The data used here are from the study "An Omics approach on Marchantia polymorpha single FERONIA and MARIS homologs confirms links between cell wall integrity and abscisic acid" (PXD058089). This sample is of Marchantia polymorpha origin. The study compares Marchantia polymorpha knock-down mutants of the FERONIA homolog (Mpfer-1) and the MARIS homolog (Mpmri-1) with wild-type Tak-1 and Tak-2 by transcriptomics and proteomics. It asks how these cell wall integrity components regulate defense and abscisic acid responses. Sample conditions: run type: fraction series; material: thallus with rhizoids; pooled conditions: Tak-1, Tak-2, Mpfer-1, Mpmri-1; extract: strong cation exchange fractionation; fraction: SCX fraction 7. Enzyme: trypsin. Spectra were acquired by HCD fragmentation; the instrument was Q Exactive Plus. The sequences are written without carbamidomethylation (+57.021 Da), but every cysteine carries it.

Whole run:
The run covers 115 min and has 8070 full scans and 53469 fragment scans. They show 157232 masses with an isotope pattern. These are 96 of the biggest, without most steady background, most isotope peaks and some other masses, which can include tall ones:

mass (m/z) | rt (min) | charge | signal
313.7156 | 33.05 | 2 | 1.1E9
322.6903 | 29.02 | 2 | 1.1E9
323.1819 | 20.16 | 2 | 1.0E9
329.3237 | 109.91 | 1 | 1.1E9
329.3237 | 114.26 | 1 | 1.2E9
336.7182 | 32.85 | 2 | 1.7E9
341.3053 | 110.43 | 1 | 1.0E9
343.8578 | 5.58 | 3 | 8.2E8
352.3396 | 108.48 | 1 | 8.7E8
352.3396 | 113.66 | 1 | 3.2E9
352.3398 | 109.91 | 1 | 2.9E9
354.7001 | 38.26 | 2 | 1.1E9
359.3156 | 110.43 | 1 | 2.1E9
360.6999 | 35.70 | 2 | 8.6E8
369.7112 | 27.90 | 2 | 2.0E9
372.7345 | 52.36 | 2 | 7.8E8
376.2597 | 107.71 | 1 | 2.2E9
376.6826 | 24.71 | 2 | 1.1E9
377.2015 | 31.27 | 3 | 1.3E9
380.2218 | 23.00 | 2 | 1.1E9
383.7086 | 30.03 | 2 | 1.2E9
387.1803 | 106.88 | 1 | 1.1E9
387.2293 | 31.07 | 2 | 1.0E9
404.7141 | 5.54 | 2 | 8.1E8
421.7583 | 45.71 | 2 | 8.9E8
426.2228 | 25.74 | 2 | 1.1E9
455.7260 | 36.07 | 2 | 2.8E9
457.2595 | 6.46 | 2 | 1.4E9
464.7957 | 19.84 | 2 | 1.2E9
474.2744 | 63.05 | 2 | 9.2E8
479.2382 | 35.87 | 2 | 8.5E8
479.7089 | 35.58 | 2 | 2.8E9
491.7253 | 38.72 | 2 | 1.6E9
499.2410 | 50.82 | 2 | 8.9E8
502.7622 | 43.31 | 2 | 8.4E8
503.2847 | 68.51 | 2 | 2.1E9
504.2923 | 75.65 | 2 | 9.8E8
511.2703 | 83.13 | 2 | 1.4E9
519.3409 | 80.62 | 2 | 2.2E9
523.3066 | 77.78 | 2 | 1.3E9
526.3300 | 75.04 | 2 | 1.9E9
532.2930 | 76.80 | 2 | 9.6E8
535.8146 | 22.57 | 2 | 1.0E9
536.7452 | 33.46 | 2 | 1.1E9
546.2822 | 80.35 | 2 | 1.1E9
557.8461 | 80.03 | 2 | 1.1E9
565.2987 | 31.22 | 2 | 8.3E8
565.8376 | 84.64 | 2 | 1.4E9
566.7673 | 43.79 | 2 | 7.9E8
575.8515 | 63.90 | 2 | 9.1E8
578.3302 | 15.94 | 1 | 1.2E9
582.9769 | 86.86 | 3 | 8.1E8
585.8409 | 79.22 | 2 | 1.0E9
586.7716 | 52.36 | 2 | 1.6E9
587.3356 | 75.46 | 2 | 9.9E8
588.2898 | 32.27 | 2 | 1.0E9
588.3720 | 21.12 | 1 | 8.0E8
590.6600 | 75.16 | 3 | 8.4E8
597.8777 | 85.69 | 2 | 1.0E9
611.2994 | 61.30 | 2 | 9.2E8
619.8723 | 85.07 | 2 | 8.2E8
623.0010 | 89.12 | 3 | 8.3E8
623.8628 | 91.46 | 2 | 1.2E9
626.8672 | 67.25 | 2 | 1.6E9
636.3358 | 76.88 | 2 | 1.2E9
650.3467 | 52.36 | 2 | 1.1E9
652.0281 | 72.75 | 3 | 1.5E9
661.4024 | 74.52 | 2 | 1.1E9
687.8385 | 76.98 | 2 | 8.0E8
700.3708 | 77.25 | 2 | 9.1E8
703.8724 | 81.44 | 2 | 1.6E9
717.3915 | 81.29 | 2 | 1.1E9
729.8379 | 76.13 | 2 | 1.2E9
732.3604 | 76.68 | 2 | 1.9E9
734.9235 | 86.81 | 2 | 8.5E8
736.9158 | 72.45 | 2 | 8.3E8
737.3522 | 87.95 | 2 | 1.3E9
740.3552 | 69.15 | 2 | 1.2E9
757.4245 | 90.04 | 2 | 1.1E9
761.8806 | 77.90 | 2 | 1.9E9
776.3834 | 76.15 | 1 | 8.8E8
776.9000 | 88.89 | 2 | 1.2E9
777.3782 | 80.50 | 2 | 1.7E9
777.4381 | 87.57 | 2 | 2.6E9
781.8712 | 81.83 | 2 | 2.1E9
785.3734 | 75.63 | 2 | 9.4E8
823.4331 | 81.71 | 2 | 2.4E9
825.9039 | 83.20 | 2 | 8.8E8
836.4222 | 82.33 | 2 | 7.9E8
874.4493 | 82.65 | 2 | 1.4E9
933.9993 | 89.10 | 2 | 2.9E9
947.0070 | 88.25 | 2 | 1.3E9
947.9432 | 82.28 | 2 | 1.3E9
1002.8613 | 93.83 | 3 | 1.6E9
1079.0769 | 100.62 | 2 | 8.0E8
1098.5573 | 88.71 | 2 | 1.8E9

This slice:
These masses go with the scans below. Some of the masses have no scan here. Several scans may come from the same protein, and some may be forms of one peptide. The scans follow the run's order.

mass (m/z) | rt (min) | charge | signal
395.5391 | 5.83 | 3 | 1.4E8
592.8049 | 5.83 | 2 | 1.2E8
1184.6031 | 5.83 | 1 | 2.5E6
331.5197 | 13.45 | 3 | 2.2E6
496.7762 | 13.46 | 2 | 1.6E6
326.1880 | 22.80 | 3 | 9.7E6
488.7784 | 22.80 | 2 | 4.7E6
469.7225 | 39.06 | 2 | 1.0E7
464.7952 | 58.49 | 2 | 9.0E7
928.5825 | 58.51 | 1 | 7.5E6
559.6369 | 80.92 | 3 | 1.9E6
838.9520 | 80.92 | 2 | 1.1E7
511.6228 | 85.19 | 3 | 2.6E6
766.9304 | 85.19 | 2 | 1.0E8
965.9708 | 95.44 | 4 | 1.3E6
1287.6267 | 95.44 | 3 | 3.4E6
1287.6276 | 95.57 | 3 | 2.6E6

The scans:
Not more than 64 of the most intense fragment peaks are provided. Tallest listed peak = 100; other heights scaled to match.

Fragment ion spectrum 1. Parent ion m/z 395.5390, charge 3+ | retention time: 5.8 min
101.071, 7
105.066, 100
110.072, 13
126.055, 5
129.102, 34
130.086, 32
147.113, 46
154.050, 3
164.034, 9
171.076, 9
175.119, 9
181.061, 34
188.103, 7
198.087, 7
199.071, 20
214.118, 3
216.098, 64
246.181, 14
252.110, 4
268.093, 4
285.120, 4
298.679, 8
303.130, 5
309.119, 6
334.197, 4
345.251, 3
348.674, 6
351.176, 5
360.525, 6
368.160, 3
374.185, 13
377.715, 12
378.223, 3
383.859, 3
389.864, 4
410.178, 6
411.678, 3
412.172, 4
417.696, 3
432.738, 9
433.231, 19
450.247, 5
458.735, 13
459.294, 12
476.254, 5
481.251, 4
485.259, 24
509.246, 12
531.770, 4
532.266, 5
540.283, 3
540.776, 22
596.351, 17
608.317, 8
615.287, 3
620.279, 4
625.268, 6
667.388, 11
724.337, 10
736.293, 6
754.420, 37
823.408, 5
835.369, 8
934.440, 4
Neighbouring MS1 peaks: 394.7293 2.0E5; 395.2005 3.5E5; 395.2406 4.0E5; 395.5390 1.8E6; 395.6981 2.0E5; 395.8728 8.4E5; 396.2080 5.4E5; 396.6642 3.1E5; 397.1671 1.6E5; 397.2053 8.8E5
Peak labels:
147.113 → y1 +K
246.181 → y2 +V
345.251 → y3 +V
459.294 → y4 +N
596.351 → y5 +H
298.679 → y5++
667.388 → y6 +A
334.197 → y6++
754.420 → y7 +S
377.715 → y7++
485.259 → y9++ +SQ
216.098 → b2 +SQ
303.130 → b3 +S
129.102 → y1-H2O
130.086 → y1-NH3
432.738 → y8-H2O++
433.231 → y8-NH3++
476.254 → y9-H2O++
540.283 → y10-H2O++
540.776 → y10-NH3++
198.087 → b2-H2O
199.071 → b2-NH3
285.120 → b3-H2O
411.678 → b8-H2O++
412.172 → b8-NH3++
188.103 → a2
389.864 → prec-NH3+++
214.118 → int. NV
252.110 → int. HN
351.176 → int. HNV
410.178 → int. SAHN
450.247 → int. HNVV
101.071 → imm. Q
110.072 → imm. H
Likeliest peptide: SQSQSAHNVVK
Match probability: 0.99
Source protein: Probable alanine--tRNA ligase, chloroplastic (AXG93_1864s1150, A0A176WPA5)

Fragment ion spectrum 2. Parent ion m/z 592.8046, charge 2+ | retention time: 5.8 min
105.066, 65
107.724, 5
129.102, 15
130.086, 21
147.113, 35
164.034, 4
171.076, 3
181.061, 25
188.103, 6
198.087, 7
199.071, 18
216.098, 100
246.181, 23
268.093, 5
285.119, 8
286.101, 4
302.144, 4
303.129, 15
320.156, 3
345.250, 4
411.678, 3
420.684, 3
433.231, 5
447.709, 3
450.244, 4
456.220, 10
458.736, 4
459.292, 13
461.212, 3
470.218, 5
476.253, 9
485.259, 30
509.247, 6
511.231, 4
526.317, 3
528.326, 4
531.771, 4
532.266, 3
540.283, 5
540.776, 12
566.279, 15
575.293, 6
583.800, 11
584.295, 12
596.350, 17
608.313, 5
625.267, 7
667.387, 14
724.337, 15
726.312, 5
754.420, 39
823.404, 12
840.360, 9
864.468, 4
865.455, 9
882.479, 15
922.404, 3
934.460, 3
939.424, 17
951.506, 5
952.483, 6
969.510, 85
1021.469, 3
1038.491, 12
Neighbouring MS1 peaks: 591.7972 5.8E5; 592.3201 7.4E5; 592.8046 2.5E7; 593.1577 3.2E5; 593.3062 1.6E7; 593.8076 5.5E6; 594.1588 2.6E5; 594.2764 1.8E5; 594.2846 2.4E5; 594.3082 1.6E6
The same neutral mass as scan 1, in a different charge state and at about the same time. Shared peaks include that scan's y1, y2, y3, y4, y5, y6, y7 and y9++.
Peak labels:
147.113 → y1 +K
246.181 → y2 +V
345.250 → y3 +V
459.292 → y4 +N
596.350 → y5 +H
667.387 → y6 +A
754.420 → y7 +S
882.479 → y8 +Q
969.510 → y9 +S
485.259 → y9++
216.098 → b2 +SQ
303.129 → b3 +S
726.312 → b7
840.360 → b8 +N
420.684 → b8++
939.424 → b9 +V
470.218 → b9++
1038.491 → b10 +V
129.102 → y1-H2O
130.086 → y1-NH3
864.468 → y8-H2O
865.455 → y8-NH3
433.231 → y8-NH3++
951.506 → y9-H2O
952.483 → y9-NH3
476.253 → y9-H2O++
540.283 → y10-H2O++
540.776 → y10-NH3++
198.087 → b2-H2O
199.071 → b2-NH3
285.119 → b3-H2O
286.101 → b3-NH3
411.678 → b8-H2O++
922.404 → b9-NH3
461.212 → b9-H2O++
1021.469 → b10-NH3
188.103 → a2
583.800 → prec-H2O++
584.295 → prec-NH3++
450.244 → int. HNVV
Likeliest peptide: SQSQSAHNVVK
Match probability: 0.99
Source protein: Probable alanine--tRNA ligase, chloroplastic (AXG93_1864s1150, A0A176WPA5)

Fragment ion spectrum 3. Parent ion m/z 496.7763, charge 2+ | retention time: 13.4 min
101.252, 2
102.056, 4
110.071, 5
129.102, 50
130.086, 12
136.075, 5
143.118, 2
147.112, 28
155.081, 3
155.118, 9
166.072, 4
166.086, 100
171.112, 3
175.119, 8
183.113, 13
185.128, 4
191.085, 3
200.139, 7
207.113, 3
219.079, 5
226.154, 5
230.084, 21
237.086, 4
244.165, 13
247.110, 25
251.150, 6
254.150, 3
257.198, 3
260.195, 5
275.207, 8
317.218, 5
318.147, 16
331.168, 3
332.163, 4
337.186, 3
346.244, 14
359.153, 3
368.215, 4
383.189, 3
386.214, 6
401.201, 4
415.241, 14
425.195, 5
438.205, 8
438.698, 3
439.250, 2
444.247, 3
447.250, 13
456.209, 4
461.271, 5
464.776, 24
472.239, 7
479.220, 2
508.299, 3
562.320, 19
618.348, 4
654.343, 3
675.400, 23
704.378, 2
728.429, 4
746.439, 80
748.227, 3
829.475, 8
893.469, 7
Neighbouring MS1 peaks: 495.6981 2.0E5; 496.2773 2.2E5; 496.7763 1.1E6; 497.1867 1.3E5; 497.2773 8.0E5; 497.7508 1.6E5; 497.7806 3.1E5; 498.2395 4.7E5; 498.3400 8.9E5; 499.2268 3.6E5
Peak labels:
147.112 → y1 +K
275.207 → y2 +K
346.244 → y3 +A
461.271 → y4 +D
562.320 → y5 +T
675.400 → y6 +L
746.439 → y7 +A
893.469 → y8 +M[+15.9949]
247.110 → b2 +VM[+15.9949]
318.147 → b3 +A
129.102 → y1-H2O
130.086 → y1-NH3
257.198 → y2-H2O
444.247 → y4-NH3
728.429 → y7-H2O
829.475 → y8-CH4SO
183.113 → b2-CH4SO
254.150 → b3-CH4SO
654.343 → b7-CH4SO
464.776 → prec-CH4SO++
332.163 → int. M[+15.9949]AL
401.201 → int. ALTD
Likeliest peptide: VM[+15.9949]ALTDAKK
Match probability: 0.99
Source protein: Probable alanine--tRNA ligase, chloroplastic (AXG93_1864s1150, A0A176WPA5)

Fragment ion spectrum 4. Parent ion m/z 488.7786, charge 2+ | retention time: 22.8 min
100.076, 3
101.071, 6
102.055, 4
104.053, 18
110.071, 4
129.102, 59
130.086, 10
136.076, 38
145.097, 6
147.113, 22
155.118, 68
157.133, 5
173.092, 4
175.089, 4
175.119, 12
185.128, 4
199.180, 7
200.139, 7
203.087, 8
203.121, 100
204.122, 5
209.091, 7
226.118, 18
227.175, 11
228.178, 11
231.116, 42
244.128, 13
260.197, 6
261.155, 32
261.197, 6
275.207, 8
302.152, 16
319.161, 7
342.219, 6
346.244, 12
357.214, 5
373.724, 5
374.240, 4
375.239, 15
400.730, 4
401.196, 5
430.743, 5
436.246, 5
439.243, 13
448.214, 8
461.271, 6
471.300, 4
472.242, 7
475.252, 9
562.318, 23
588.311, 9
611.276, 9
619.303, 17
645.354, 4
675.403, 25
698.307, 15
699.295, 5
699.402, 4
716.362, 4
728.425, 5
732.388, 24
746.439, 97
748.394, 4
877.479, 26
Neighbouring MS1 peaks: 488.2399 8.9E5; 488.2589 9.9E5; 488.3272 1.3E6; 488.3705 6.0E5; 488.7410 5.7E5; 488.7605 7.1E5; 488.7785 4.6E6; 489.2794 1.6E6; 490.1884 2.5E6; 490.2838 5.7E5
Relative to scan 3, this peptide measures about 16.00 Da lighter. The peaks in common include scan 3's y1, y2, y3, y4, y5, y6 and y7. Moved by the same mass: scan 3's b2 to 231.116, b3 to 302.152, y8 to 877.479.
Peak labels:
147.113 → y1 +K
275.207 → y2 +K
346.244 → y3 +A
461.271 → y4 +D
562.318 → y5 +T
675.403 → y6 +L
746.439 → y7 +A
373.724 → y7++
877.479 → y8 +M
439.243 → y8++
231.116 → b2 +VM
302.152 → b3 +A
129.102 → y1-H2O
130.086 → y1-NH3
728.425 → y7-H2O
203.121 → a2
157.133 → int. AL-CO
185.128 → int. AL
200.139 → int. AK
104.053 → imm. M
204.122 → a2 isotope
Likeliest peptide: VMALTDAKK
Match probability: 0.99
Source protein: Probable alanine--tRNA ligase, chloroplastic (AXG93_1864s1150, A0A176WPA5)

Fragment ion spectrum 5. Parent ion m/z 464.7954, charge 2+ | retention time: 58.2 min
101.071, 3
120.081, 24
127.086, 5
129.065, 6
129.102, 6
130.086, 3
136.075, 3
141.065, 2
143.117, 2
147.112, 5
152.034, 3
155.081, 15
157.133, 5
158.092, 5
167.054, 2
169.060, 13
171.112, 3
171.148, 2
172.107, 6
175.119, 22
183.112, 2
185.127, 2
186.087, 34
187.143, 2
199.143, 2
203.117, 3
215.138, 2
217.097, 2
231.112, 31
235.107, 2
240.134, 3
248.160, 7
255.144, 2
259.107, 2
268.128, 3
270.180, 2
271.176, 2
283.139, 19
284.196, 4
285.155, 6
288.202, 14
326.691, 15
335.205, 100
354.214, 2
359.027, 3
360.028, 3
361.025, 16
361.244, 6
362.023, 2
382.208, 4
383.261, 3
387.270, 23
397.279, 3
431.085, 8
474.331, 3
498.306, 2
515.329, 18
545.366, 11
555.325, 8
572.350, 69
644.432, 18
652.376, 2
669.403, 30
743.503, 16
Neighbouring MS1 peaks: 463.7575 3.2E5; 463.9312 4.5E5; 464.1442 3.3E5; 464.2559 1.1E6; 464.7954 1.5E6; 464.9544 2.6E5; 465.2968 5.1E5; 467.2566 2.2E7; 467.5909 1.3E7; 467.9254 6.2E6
Peak labels:
147.112 → y1 +K
248.160 → y2 +T
361.244 → y3 +L
474.331 → y4 +L
545.366 → y5 +A
644.432 → y6 +V
743.503 → y7 +V
186.087 → b2 +GQ
285.155 → b3 +V
129.102 → y1-H2O
130.086 → y1-NH3
169.060 → b2-NH3
268.128 → b3-NH3
158.092 → a2
101.071 → imm. Q
Likeliest peptide: GQVVALLTK
Match probability: 0.99
Source protein: Probable alanine--tRNA ligase, chloroplastic (AXG93_1864s1150, A0A176WPA5)

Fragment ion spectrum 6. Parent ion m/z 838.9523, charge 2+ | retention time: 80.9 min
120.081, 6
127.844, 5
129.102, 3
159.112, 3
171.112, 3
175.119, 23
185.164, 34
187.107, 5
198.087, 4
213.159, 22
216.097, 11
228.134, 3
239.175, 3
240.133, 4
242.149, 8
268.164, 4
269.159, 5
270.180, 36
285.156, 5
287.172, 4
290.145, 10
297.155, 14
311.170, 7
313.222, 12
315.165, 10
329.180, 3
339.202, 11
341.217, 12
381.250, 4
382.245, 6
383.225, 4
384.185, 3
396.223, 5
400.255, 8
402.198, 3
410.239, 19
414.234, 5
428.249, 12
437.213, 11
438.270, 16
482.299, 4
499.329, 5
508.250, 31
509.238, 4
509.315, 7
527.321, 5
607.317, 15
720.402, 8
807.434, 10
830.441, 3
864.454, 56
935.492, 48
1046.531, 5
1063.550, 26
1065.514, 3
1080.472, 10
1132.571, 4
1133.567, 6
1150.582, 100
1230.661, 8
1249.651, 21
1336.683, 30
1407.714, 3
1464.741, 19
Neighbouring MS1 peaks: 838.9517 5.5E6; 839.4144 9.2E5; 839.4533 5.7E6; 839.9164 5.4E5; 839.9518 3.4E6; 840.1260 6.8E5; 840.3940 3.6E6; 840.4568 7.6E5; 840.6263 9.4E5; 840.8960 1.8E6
Peak labels:
175.119 → y1 +R
290.145 → y2 +D
437.213 → y3 +F
508.250 → y4 +A
607.317 → y5 +V
720.402 → y6 +L
807.434 → y7 +S
864.454 → y8 +G
935.492 → y9 +A
1063.550 → y10 +Q
1150.582 → y11 +S
1249.651 → y12 +V
1336.683 → y13 +S
1407.714 → y14 +A
1464.741 → y15 +G
213.159 → b2 +VL
270.180 → b3 +G
341.217 → b4 +A
428.249 → b5 +S
527.321 → b6 +V
1046.531 → y10-NH3
1132.571 → y11-H2O
410.239 → b5-H2O
185.164 → a2
313.222 → a4
400.255 → a5
830.441 → prec-NH3++
159.112 → int. SV-CO
171.112 → int. LG
187.107 → int. SV
198.087 → int. SQ-H2O
216.097 → int. SQ
242.149 → int. LGA
297.155 → int. VSQ-H2O
315.165 → int. VSQ
329.180 → int. LGAS
402.198 → int. SVSQ
120.081 → imm. F
Likeliest peptide: VLGASVSQAGSLVAFDR
Match probability: 0.99
Source protein: Probable alanine--tRNA ligase, chloroplastic (AXG93_1864s1150, A0A176WPA5)

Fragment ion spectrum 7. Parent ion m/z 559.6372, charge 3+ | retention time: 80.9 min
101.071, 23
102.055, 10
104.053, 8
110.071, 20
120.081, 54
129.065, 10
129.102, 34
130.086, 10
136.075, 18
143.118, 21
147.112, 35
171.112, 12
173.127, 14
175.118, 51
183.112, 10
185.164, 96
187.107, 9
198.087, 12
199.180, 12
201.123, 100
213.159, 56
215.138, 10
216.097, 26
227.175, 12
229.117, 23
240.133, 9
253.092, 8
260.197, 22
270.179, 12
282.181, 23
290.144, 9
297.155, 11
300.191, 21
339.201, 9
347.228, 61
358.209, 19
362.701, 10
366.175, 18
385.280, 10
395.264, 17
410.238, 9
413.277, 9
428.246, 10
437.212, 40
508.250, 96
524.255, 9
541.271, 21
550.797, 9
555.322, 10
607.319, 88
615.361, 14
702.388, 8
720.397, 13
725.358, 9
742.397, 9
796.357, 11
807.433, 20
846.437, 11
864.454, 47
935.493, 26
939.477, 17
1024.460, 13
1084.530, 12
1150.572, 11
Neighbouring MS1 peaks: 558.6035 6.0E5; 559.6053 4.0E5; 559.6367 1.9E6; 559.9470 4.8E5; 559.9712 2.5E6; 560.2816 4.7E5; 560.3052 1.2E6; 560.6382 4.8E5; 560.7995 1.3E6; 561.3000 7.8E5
The same neutral mass as scan 6, in a different charge state and at about the same time. Shared peaks include scan 6's y3, y4, y5, y6, y7, y8, y9 and y11.
Peak labels:
175.118 → y1 +R
290.144 → y2 +D
437.212 → y3 +F
508.250 → y4 +A
607.319 → y5 +V
720.397 → y6 +L
807.433 → y7 +S
864.454 → y8 +G
935.493 → y9 +A
1150.572 → y11 +SQ
213.159 → b2 +VL
270.179 → b3 +G
428.246 → b5 +AS
742.397 → b8 +VSQ
702.388 → y6-H2O
846.437 → y8-H2O
410.238 → b5-H2O
939.477 → b11-H2O
185.164 → a2
129.065 → int. GA
143.118 → int. LG-CO
171.112 → int. LG
173.127 → int. SL-CO
183.112 → int. SL-H2O
187.107 → int. SV
198.087 → int. SQ-H2O
201.123 → int. SL
216.097 → int. SQ
282.181 → int. SLV-H2O
300.191 → int. SLV
101.071 → imm. Q
120.081 → imm. F
Likeliest peptide: VLGASVSQAGSLVAFDR
Match probability: 0.99
Source protein: Probable alanine--tRNA ligase, chloroplastic (AXG93_1864s1150, A0A176WPA5)

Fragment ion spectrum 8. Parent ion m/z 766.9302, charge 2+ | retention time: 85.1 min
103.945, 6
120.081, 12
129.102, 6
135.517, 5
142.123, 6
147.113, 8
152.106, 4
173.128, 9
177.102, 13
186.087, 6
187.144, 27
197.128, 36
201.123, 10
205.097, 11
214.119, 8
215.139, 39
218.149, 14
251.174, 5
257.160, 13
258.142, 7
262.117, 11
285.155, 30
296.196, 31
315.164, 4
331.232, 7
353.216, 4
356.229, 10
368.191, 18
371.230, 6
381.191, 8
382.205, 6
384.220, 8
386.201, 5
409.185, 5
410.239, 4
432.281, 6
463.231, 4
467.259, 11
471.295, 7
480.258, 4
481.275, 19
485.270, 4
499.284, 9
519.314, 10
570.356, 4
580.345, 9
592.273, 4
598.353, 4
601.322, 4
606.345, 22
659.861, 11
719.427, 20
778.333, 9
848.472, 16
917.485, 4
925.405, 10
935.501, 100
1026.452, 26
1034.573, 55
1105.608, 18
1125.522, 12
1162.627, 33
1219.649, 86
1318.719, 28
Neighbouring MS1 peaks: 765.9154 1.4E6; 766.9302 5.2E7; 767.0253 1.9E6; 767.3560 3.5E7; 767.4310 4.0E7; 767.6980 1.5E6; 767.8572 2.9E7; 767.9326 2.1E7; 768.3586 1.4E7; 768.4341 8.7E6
Peak labels:
147.113 → y1 +K
218.149 → y2 +A
331.232 → y3 +I
432.281 → y4 +T
519.314 → y5 +S
606.345 → y6 +S
719.427 → y7 +L
848.472 → y8 +E
935.501 → y9 +S
1034.573 → y10 +V
1105.608 → y11 +A
1162.627 → y12 +G
1219.649 → y13 +G
1318.719 → y14 +V
659.861 → y14++
215.139 → b2 +LT
371.230 → b4 +VG
499.284 → b6 +GA
598.353 → b7 +V
129.102 → y1-H2O
201.123 → y2-NH3
917.485 → y9-H2O
601.322 → y13-H2O++
197.128 → b2-H2O
296.196 → b3-H2O
353.216 → b4-H2O
410.239 → b5-H2O
481.275 → b6-H2O
580.345 → b7-H2O
187.144 → a2
471.295 → a6
570.356 → a7
186.087 → int. GGA
214.119 → int. VGG
258.142 → int. TVG
285.155 → int. VGGA
315.164 → int. TVGG
Likeliest peptide: LTVGGAVSELSSTIAK
Match probability: 0.99
Source protein: Probable alanine--tRNA ligase, chloroplastic (AXG93_1864s1150, A0A176WPA5)
Looks chimeric with: GFGFVTFADENAMK/2 at m/z 767.36, with b2 205.097, b3 262.117, b4 409.185, y4 463.231, y5 592.273, y7 778.333, y8 925.405, y9 1026.452, y10 1125.522

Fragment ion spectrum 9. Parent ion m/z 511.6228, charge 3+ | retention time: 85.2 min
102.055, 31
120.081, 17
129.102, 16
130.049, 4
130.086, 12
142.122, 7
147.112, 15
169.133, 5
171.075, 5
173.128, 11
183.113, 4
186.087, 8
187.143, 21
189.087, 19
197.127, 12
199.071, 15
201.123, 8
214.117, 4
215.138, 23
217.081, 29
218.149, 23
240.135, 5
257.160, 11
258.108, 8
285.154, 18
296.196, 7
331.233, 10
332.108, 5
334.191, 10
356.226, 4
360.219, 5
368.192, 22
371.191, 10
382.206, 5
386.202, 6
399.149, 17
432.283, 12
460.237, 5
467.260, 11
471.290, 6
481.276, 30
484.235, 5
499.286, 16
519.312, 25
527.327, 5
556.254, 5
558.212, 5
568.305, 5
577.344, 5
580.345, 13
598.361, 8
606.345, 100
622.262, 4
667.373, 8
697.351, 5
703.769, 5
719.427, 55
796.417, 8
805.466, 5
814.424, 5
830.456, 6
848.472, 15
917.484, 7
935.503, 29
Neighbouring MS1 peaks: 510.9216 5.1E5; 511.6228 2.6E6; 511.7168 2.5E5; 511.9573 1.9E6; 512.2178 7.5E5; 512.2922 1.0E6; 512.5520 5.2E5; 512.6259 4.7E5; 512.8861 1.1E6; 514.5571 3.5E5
The same neutral mass as scan 8, at another charge and at about the same time. Recurring here: scan 8's y2, y3, y4, y5, y6, y7, y8 and y9.
Peak labels:
147.112 → y1 +K
218.149 → y2 +A
331.233 → y3 +I
432.283 → y4 +T
519.312 → y5 +S
606.345 → y6 +S
719.427 → y7 +L
360.219 → y7++
848.472 → y8 +E
935.503 → y9 +S
215.138 → b2 +LT
499.286 → b6
814.424 → b9 +VSE
129.102 → y1-H2O
130.086 → y1-NH3
201.123 → y2-NH3
830.456 → y8-H2O
917.484 → y9-H2O
197.127 → b2-H2O
296.196 → b3-H2O
481.276 → b6-H2O
580.345 → b7-H2O
667.373 → b8-H2O
796.417 → b9-H2O
187.143 → a2
471.290 → a6
171.075 → int. ST-H2O
186.087 → int. GGA
189.087 → int. ST
199.071 → int. SE-H2O
214.117 → int. VGG
217.081 → int. SE
285.154 → int. VGGA
102.055 → imm. E
Likeliest peptide: LTVGGAVSELSSTIAK
Match probability: 0.99
Source protein: Probable alanine--tRNA ligase, chloroplastic (AXG93_1864s1150, A0A176WPA5)

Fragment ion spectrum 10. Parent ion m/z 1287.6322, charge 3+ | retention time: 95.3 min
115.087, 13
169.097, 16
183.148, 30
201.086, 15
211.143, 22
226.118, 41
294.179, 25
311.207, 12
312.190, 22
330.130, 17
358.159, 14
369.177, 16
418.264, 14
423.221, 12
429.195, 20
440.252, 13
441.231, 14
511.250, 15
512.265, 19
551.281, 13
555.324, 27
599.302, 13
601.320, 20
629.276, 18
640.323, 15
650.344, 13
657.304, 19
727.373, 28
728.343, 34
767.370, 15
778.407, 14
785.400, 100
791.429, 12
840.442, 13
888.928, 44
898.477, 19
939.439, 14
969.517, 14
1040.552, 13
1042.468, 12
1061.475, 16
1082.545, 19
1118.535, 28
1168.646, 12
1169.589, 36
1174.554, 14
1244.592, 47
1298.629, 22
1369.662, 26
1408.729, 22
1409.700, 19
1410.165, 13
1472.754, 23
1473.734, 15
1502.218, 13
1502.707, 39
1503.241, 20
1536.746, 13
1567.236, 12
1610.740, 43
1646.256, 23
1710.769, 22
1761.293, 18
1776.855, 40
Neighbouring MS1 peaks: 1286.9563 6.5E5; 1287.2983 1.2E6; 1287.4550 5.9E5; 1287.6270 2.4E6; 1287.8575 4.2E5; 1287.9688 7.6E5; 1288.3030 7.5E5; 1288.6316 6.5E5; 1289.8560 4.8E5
Peak labels:
418.264 → y4
555.324 → y5 +H
840.442 → y8 +IGD
1082.545 → y11 +GGQ
1169.589 → y12 +S
1298.629 → y13 +E
1369.662 → y14 +A
1776.855 → y17 +PFY
888.928 → y17++
939.439 → y18++ +T
1061.475 → y20++ +DE
1174.554 → y22++ +IL
1409.700 → y26++
1502.707 → y28++ +GQ[+0.9840]
1567.236 → y29++ +E
1610.740 → y30++ +S
1646.256 → y31++ +A
1710.769 → y32++ +E
1761.293 → y33++ +T
1244.592 → y35+++ +PL
226.118 → b3 +GAP
440.252 → b5 +LT
640.323 → b7 +EA
727.373 → b8 +S
1042.468 → b11 +EGQ[+0.9840]
551.281 → b6-H2O
169.097 → int. AP
183.148 → int. PL-CO
201.086 → int. EA
211.143 → int. PL
294.179 → int. PLT-H2O
312.190 → int. PLT
358.159 → int. Q[+0.9840]EV
441.231 → int. PLTE
512.265 → int. PLTEA
599.302 → int. PLTEAS
Likeliest peptide: GAPLTEASEGQ[+0.9840]EVELILDETPFYAESGGQIGDHGTIK as its M+1 isotope
Match probability: 0.90
Source protein: Probable alanine--tRNA ligase, chloroplastic (AXG93_1864s1150, A0A176WPA5)

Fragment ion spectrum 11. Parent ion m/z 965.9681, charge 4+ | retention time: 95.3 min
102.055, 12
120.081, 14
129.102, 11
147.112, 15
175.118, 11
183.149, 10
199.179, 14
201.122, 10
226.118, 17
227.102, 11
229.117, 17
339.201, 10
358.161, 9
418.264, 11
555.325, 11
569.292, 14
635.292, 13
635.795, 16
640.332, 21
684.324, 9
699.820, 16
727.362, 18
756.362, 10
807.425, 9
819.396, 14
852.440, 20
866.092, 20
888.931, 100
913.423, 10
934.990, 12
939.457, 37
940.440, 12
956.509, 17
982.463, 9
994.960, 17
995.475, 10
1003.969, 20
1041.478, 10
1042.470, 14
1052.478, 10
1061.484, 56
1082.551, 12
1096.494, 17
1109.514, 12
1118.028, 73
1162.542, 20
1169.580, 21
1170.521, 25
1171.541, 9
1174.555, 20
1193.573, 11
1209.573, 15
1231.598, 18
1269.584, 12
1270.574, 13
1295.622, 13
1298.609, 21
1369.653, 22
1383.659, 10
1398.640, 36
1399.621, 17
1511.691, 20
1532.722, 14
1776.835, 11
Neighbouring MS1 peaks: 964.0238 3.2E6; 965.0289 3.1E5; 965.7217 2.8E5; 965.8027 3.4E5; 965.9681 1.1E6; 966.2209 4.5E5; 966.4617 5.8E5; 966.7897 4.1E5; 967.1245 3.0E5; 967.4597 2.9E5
Peak labels:
147.112 → y1 +K
418.264 → y4 +GTI
555.325 → y5 +H
1082.551 → y11
1169.580 → y12 +S
1298.609 → y13 +E
1369.653 → y14 +A
1532.722 → y15 +Y
1776.835 → y17 +PF
888.931 → y17++
939.457 → y18++ +T
1003.969 → y19++ +E
1061.484 → y20++ +D
1118.028 → y21++ +L
1174.555 → y22++ +I
1295.622 → y24++ +EL
226.118 → b3 +GAP
339.201 → b4 +L
569.292 → b6 +TE
640.332 → b7 +A
727.362 → b8 +S
913.423 → b10 +EG
1041.478 → b11 +Q
1170.521 → b12 +E
1269.584 → b13 +V
1398.640 → b14 +E
1511.691 → b15 +L
129.102 → y1-H2O
201.122 → y4-NH3++
994.960 → y19-H2O++
995.475 → y19-NH3++
1052.478 → y20-H2O++
1109.514 → y21-NH3++
229.117 → int. EV
358.161 → int. EVE
102.055 → imm. E
120.081 → imm. F
Likeliest peptide: GAPLTEASEGQEVELILDETPFYAESGGQIGDHGTIK as its M+2 isotope
Match probability: 0.99
Source protein: Probable alanine--tRNA ligase, chloroplastic (AXG93_1864s1150, A0A176WPA5)

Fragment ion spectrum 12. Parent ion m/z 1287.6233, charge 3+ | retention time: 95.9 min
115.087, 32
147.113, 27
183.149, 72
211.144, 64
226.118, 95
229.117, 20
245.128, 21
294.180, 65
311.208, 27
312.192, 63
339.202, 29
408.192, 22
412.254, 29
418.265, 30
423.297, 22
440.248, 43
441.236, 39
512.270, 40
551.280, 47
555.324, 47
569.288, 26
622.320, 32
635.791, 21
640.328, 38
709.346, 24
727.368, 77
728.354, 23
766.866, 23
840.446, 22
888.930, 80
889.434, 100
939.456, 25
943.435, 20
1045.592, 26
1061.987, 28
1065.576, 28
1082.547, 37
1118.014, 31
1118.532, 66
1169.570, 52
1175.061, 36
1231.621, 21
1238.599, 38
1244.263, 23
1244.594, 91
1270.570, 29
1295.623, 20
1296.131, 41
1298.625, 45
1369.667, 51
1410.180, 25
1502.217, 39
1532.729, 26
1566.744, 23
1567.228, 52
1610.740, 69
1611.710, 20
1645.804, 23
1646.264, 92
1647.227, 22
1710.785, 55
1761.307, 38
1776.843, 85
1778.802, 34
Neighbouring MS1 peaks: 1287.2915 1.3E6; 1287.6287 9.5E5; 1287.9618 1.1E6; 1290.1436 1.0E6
Peak labels:
147.113 → y1 +K
418.265 → y4 +GTI
555.324 → y5 +H
840.446 → y8 +IGD
1082.547 → y11 +GGQ
1169.570 → y12 +S
1298.625 → y13 +E
1369.667 → y14 +A
1532.729 → y15 +Y
766.866 → y15++
1776.843 → y17 +PF
888.930 → y17++
939.456 → y18++ +T
1118.014 → y21++ +LDE
1295.623 → y24++ +ELI
1567.228 → y29++
1610.740 → y30++ +S
1646.264 → y31++ +A
1710.785 → y32++ +E
1761.307 → y33++ +T
1244.594 → y35+++ +PL
226.118 → b3 +GAP
339.202 → b4 +L
440.248 → b5 +T
569.288 → b6 +E
640.328 → b7 +A
727.368 → b8 +S
1270.570 → b13
551.280 → b6-H2O
622.320 → b7-H2O
709.346 → b8-H2O
311.208 → a4
412.254 → a5
183.149 → int. PL-CO
211.144 → int. PL
229.117 → int. EV
245.128 → int. PF
294.180 → int. PLT-H2O
312.192 → int. PLT
408.192 → int. PFY
512.270 → int. PLTEA
889.434 → y17++ isotope
1296.131 → y24++ isotope
Likeliest peptide: GAPLTEASEGQ[+0.9840]EVELILDETPFYAESGGQIGDHGTIK as its M+1 isotope
Match probability: 0.80
Alternatives: GAPLTEASEGQEVELILDETPFYAESGGQIGDHGTIK as its M+2 isotope [0.05]
A deamidated peptide is hard to tell from a heavier isotope of the unmodified one.
Source protein: Probable alanine--tRNA ligase, chloroplastic (AXG93_1864s1150, A0A176WPA5)

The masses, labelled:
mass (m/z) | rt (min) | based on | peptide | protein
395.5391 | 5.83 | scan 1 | SQSQSAHNVVK | Probable alanine--tRNA ligase, chloroplastic (A0A176WPA5)
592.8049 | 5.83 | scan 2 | SQSQSAHNVVK | Probable alanine--tRNA ligase, chloroplastic (A0A176WPA5)
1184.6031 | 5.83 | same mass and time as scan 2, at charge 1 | SQSQSAHNVVK | Probable alanine--tRNA ligase, chloroplastic (A0A176WPA5)
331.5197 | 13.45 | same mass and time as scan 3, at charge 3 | VM[+15.9949]ALTDAKK | Probable alanine--tRNA ligase, chloroplastic (A0A176WPA5)
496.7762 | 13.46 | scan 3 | VM[+15.9949]ALTDAKK | Probable alanine--tRNA ligase, chloroplastic (A0A176WPA5)
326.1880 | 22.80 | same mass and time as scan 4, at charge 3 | VMALTDAKK | Probable alanine--tRNA ligase, chloroplastic (A0A176WPA5)
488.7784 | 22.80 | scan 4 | VMALTDAKK | Probable alanine--tRNA ligase, chloroplastic (A0A176WPA5)
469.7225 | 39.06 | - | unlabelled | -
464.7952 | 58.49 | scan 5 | GQVVALLTK | Probable alanine--tRNA ligase, chloroplastic (A0A176WPA5)
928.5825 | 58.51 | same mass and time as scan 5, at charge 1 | GQVVALLTK | Probable alanine--tRNA ligase, chloroplastic (A0A176WPA5)
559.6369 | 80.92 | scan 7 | VLGASVSQAGSLVAFDR | Probable alanine--tRNA ligase, chloroplastic (A0A176WPA5)
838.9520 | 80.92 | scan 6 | VLGASVSQAGSLVAFDR | Probable alanine--tRNA ligase, chloroplastic (A0A176WPA5)
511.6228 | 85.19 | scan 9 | LTVGGAVSELSSTIAK | Probable alanine--tRNA ligase, chloroplastic (A0A176WPA5)
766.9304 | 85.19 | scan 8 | LTVGGAVSELSSTIAK | Probable alanine--tRNA ligase, chloroplastic (A0A176WPA5)
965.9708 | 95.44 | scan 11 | GAPLTEASEGQEVELILDETPFYAESGGQIGDHGTIK as its M+2 isotope | Probable alanine--tRNA ligase, chloroplastic (A0A176WPA5)
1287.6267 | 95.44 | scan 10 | GAPLTEASEGQ[+0.9840]EVELILDETPFYAESGGQIGDHGTIK as its M+1 isotope | Probable alanine--tRNA ligase, chloroplastic (A0A176WPA5)
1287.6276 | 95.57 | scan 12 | GAPLTEASEGQ[+0.9840]EVELILDETPFYAESGGQIGDHGTIK as its M+1 isotope (uncertain) | Probable alanine--tRNA ligase, chloroplastic (A0A176WPA5)

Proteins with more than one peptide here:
- Scans 1, 2, 3, 4, 5, 6, 7, 8, 9, 10, 11 and 12: 6 peptides of Probable alanine--tRNA ligase, chloroplastic (AXG93_1864s1150, A0A176WPA5). These scans cover residues 523-549, 562-607, 677-693 and 730-738 of its 984 residues.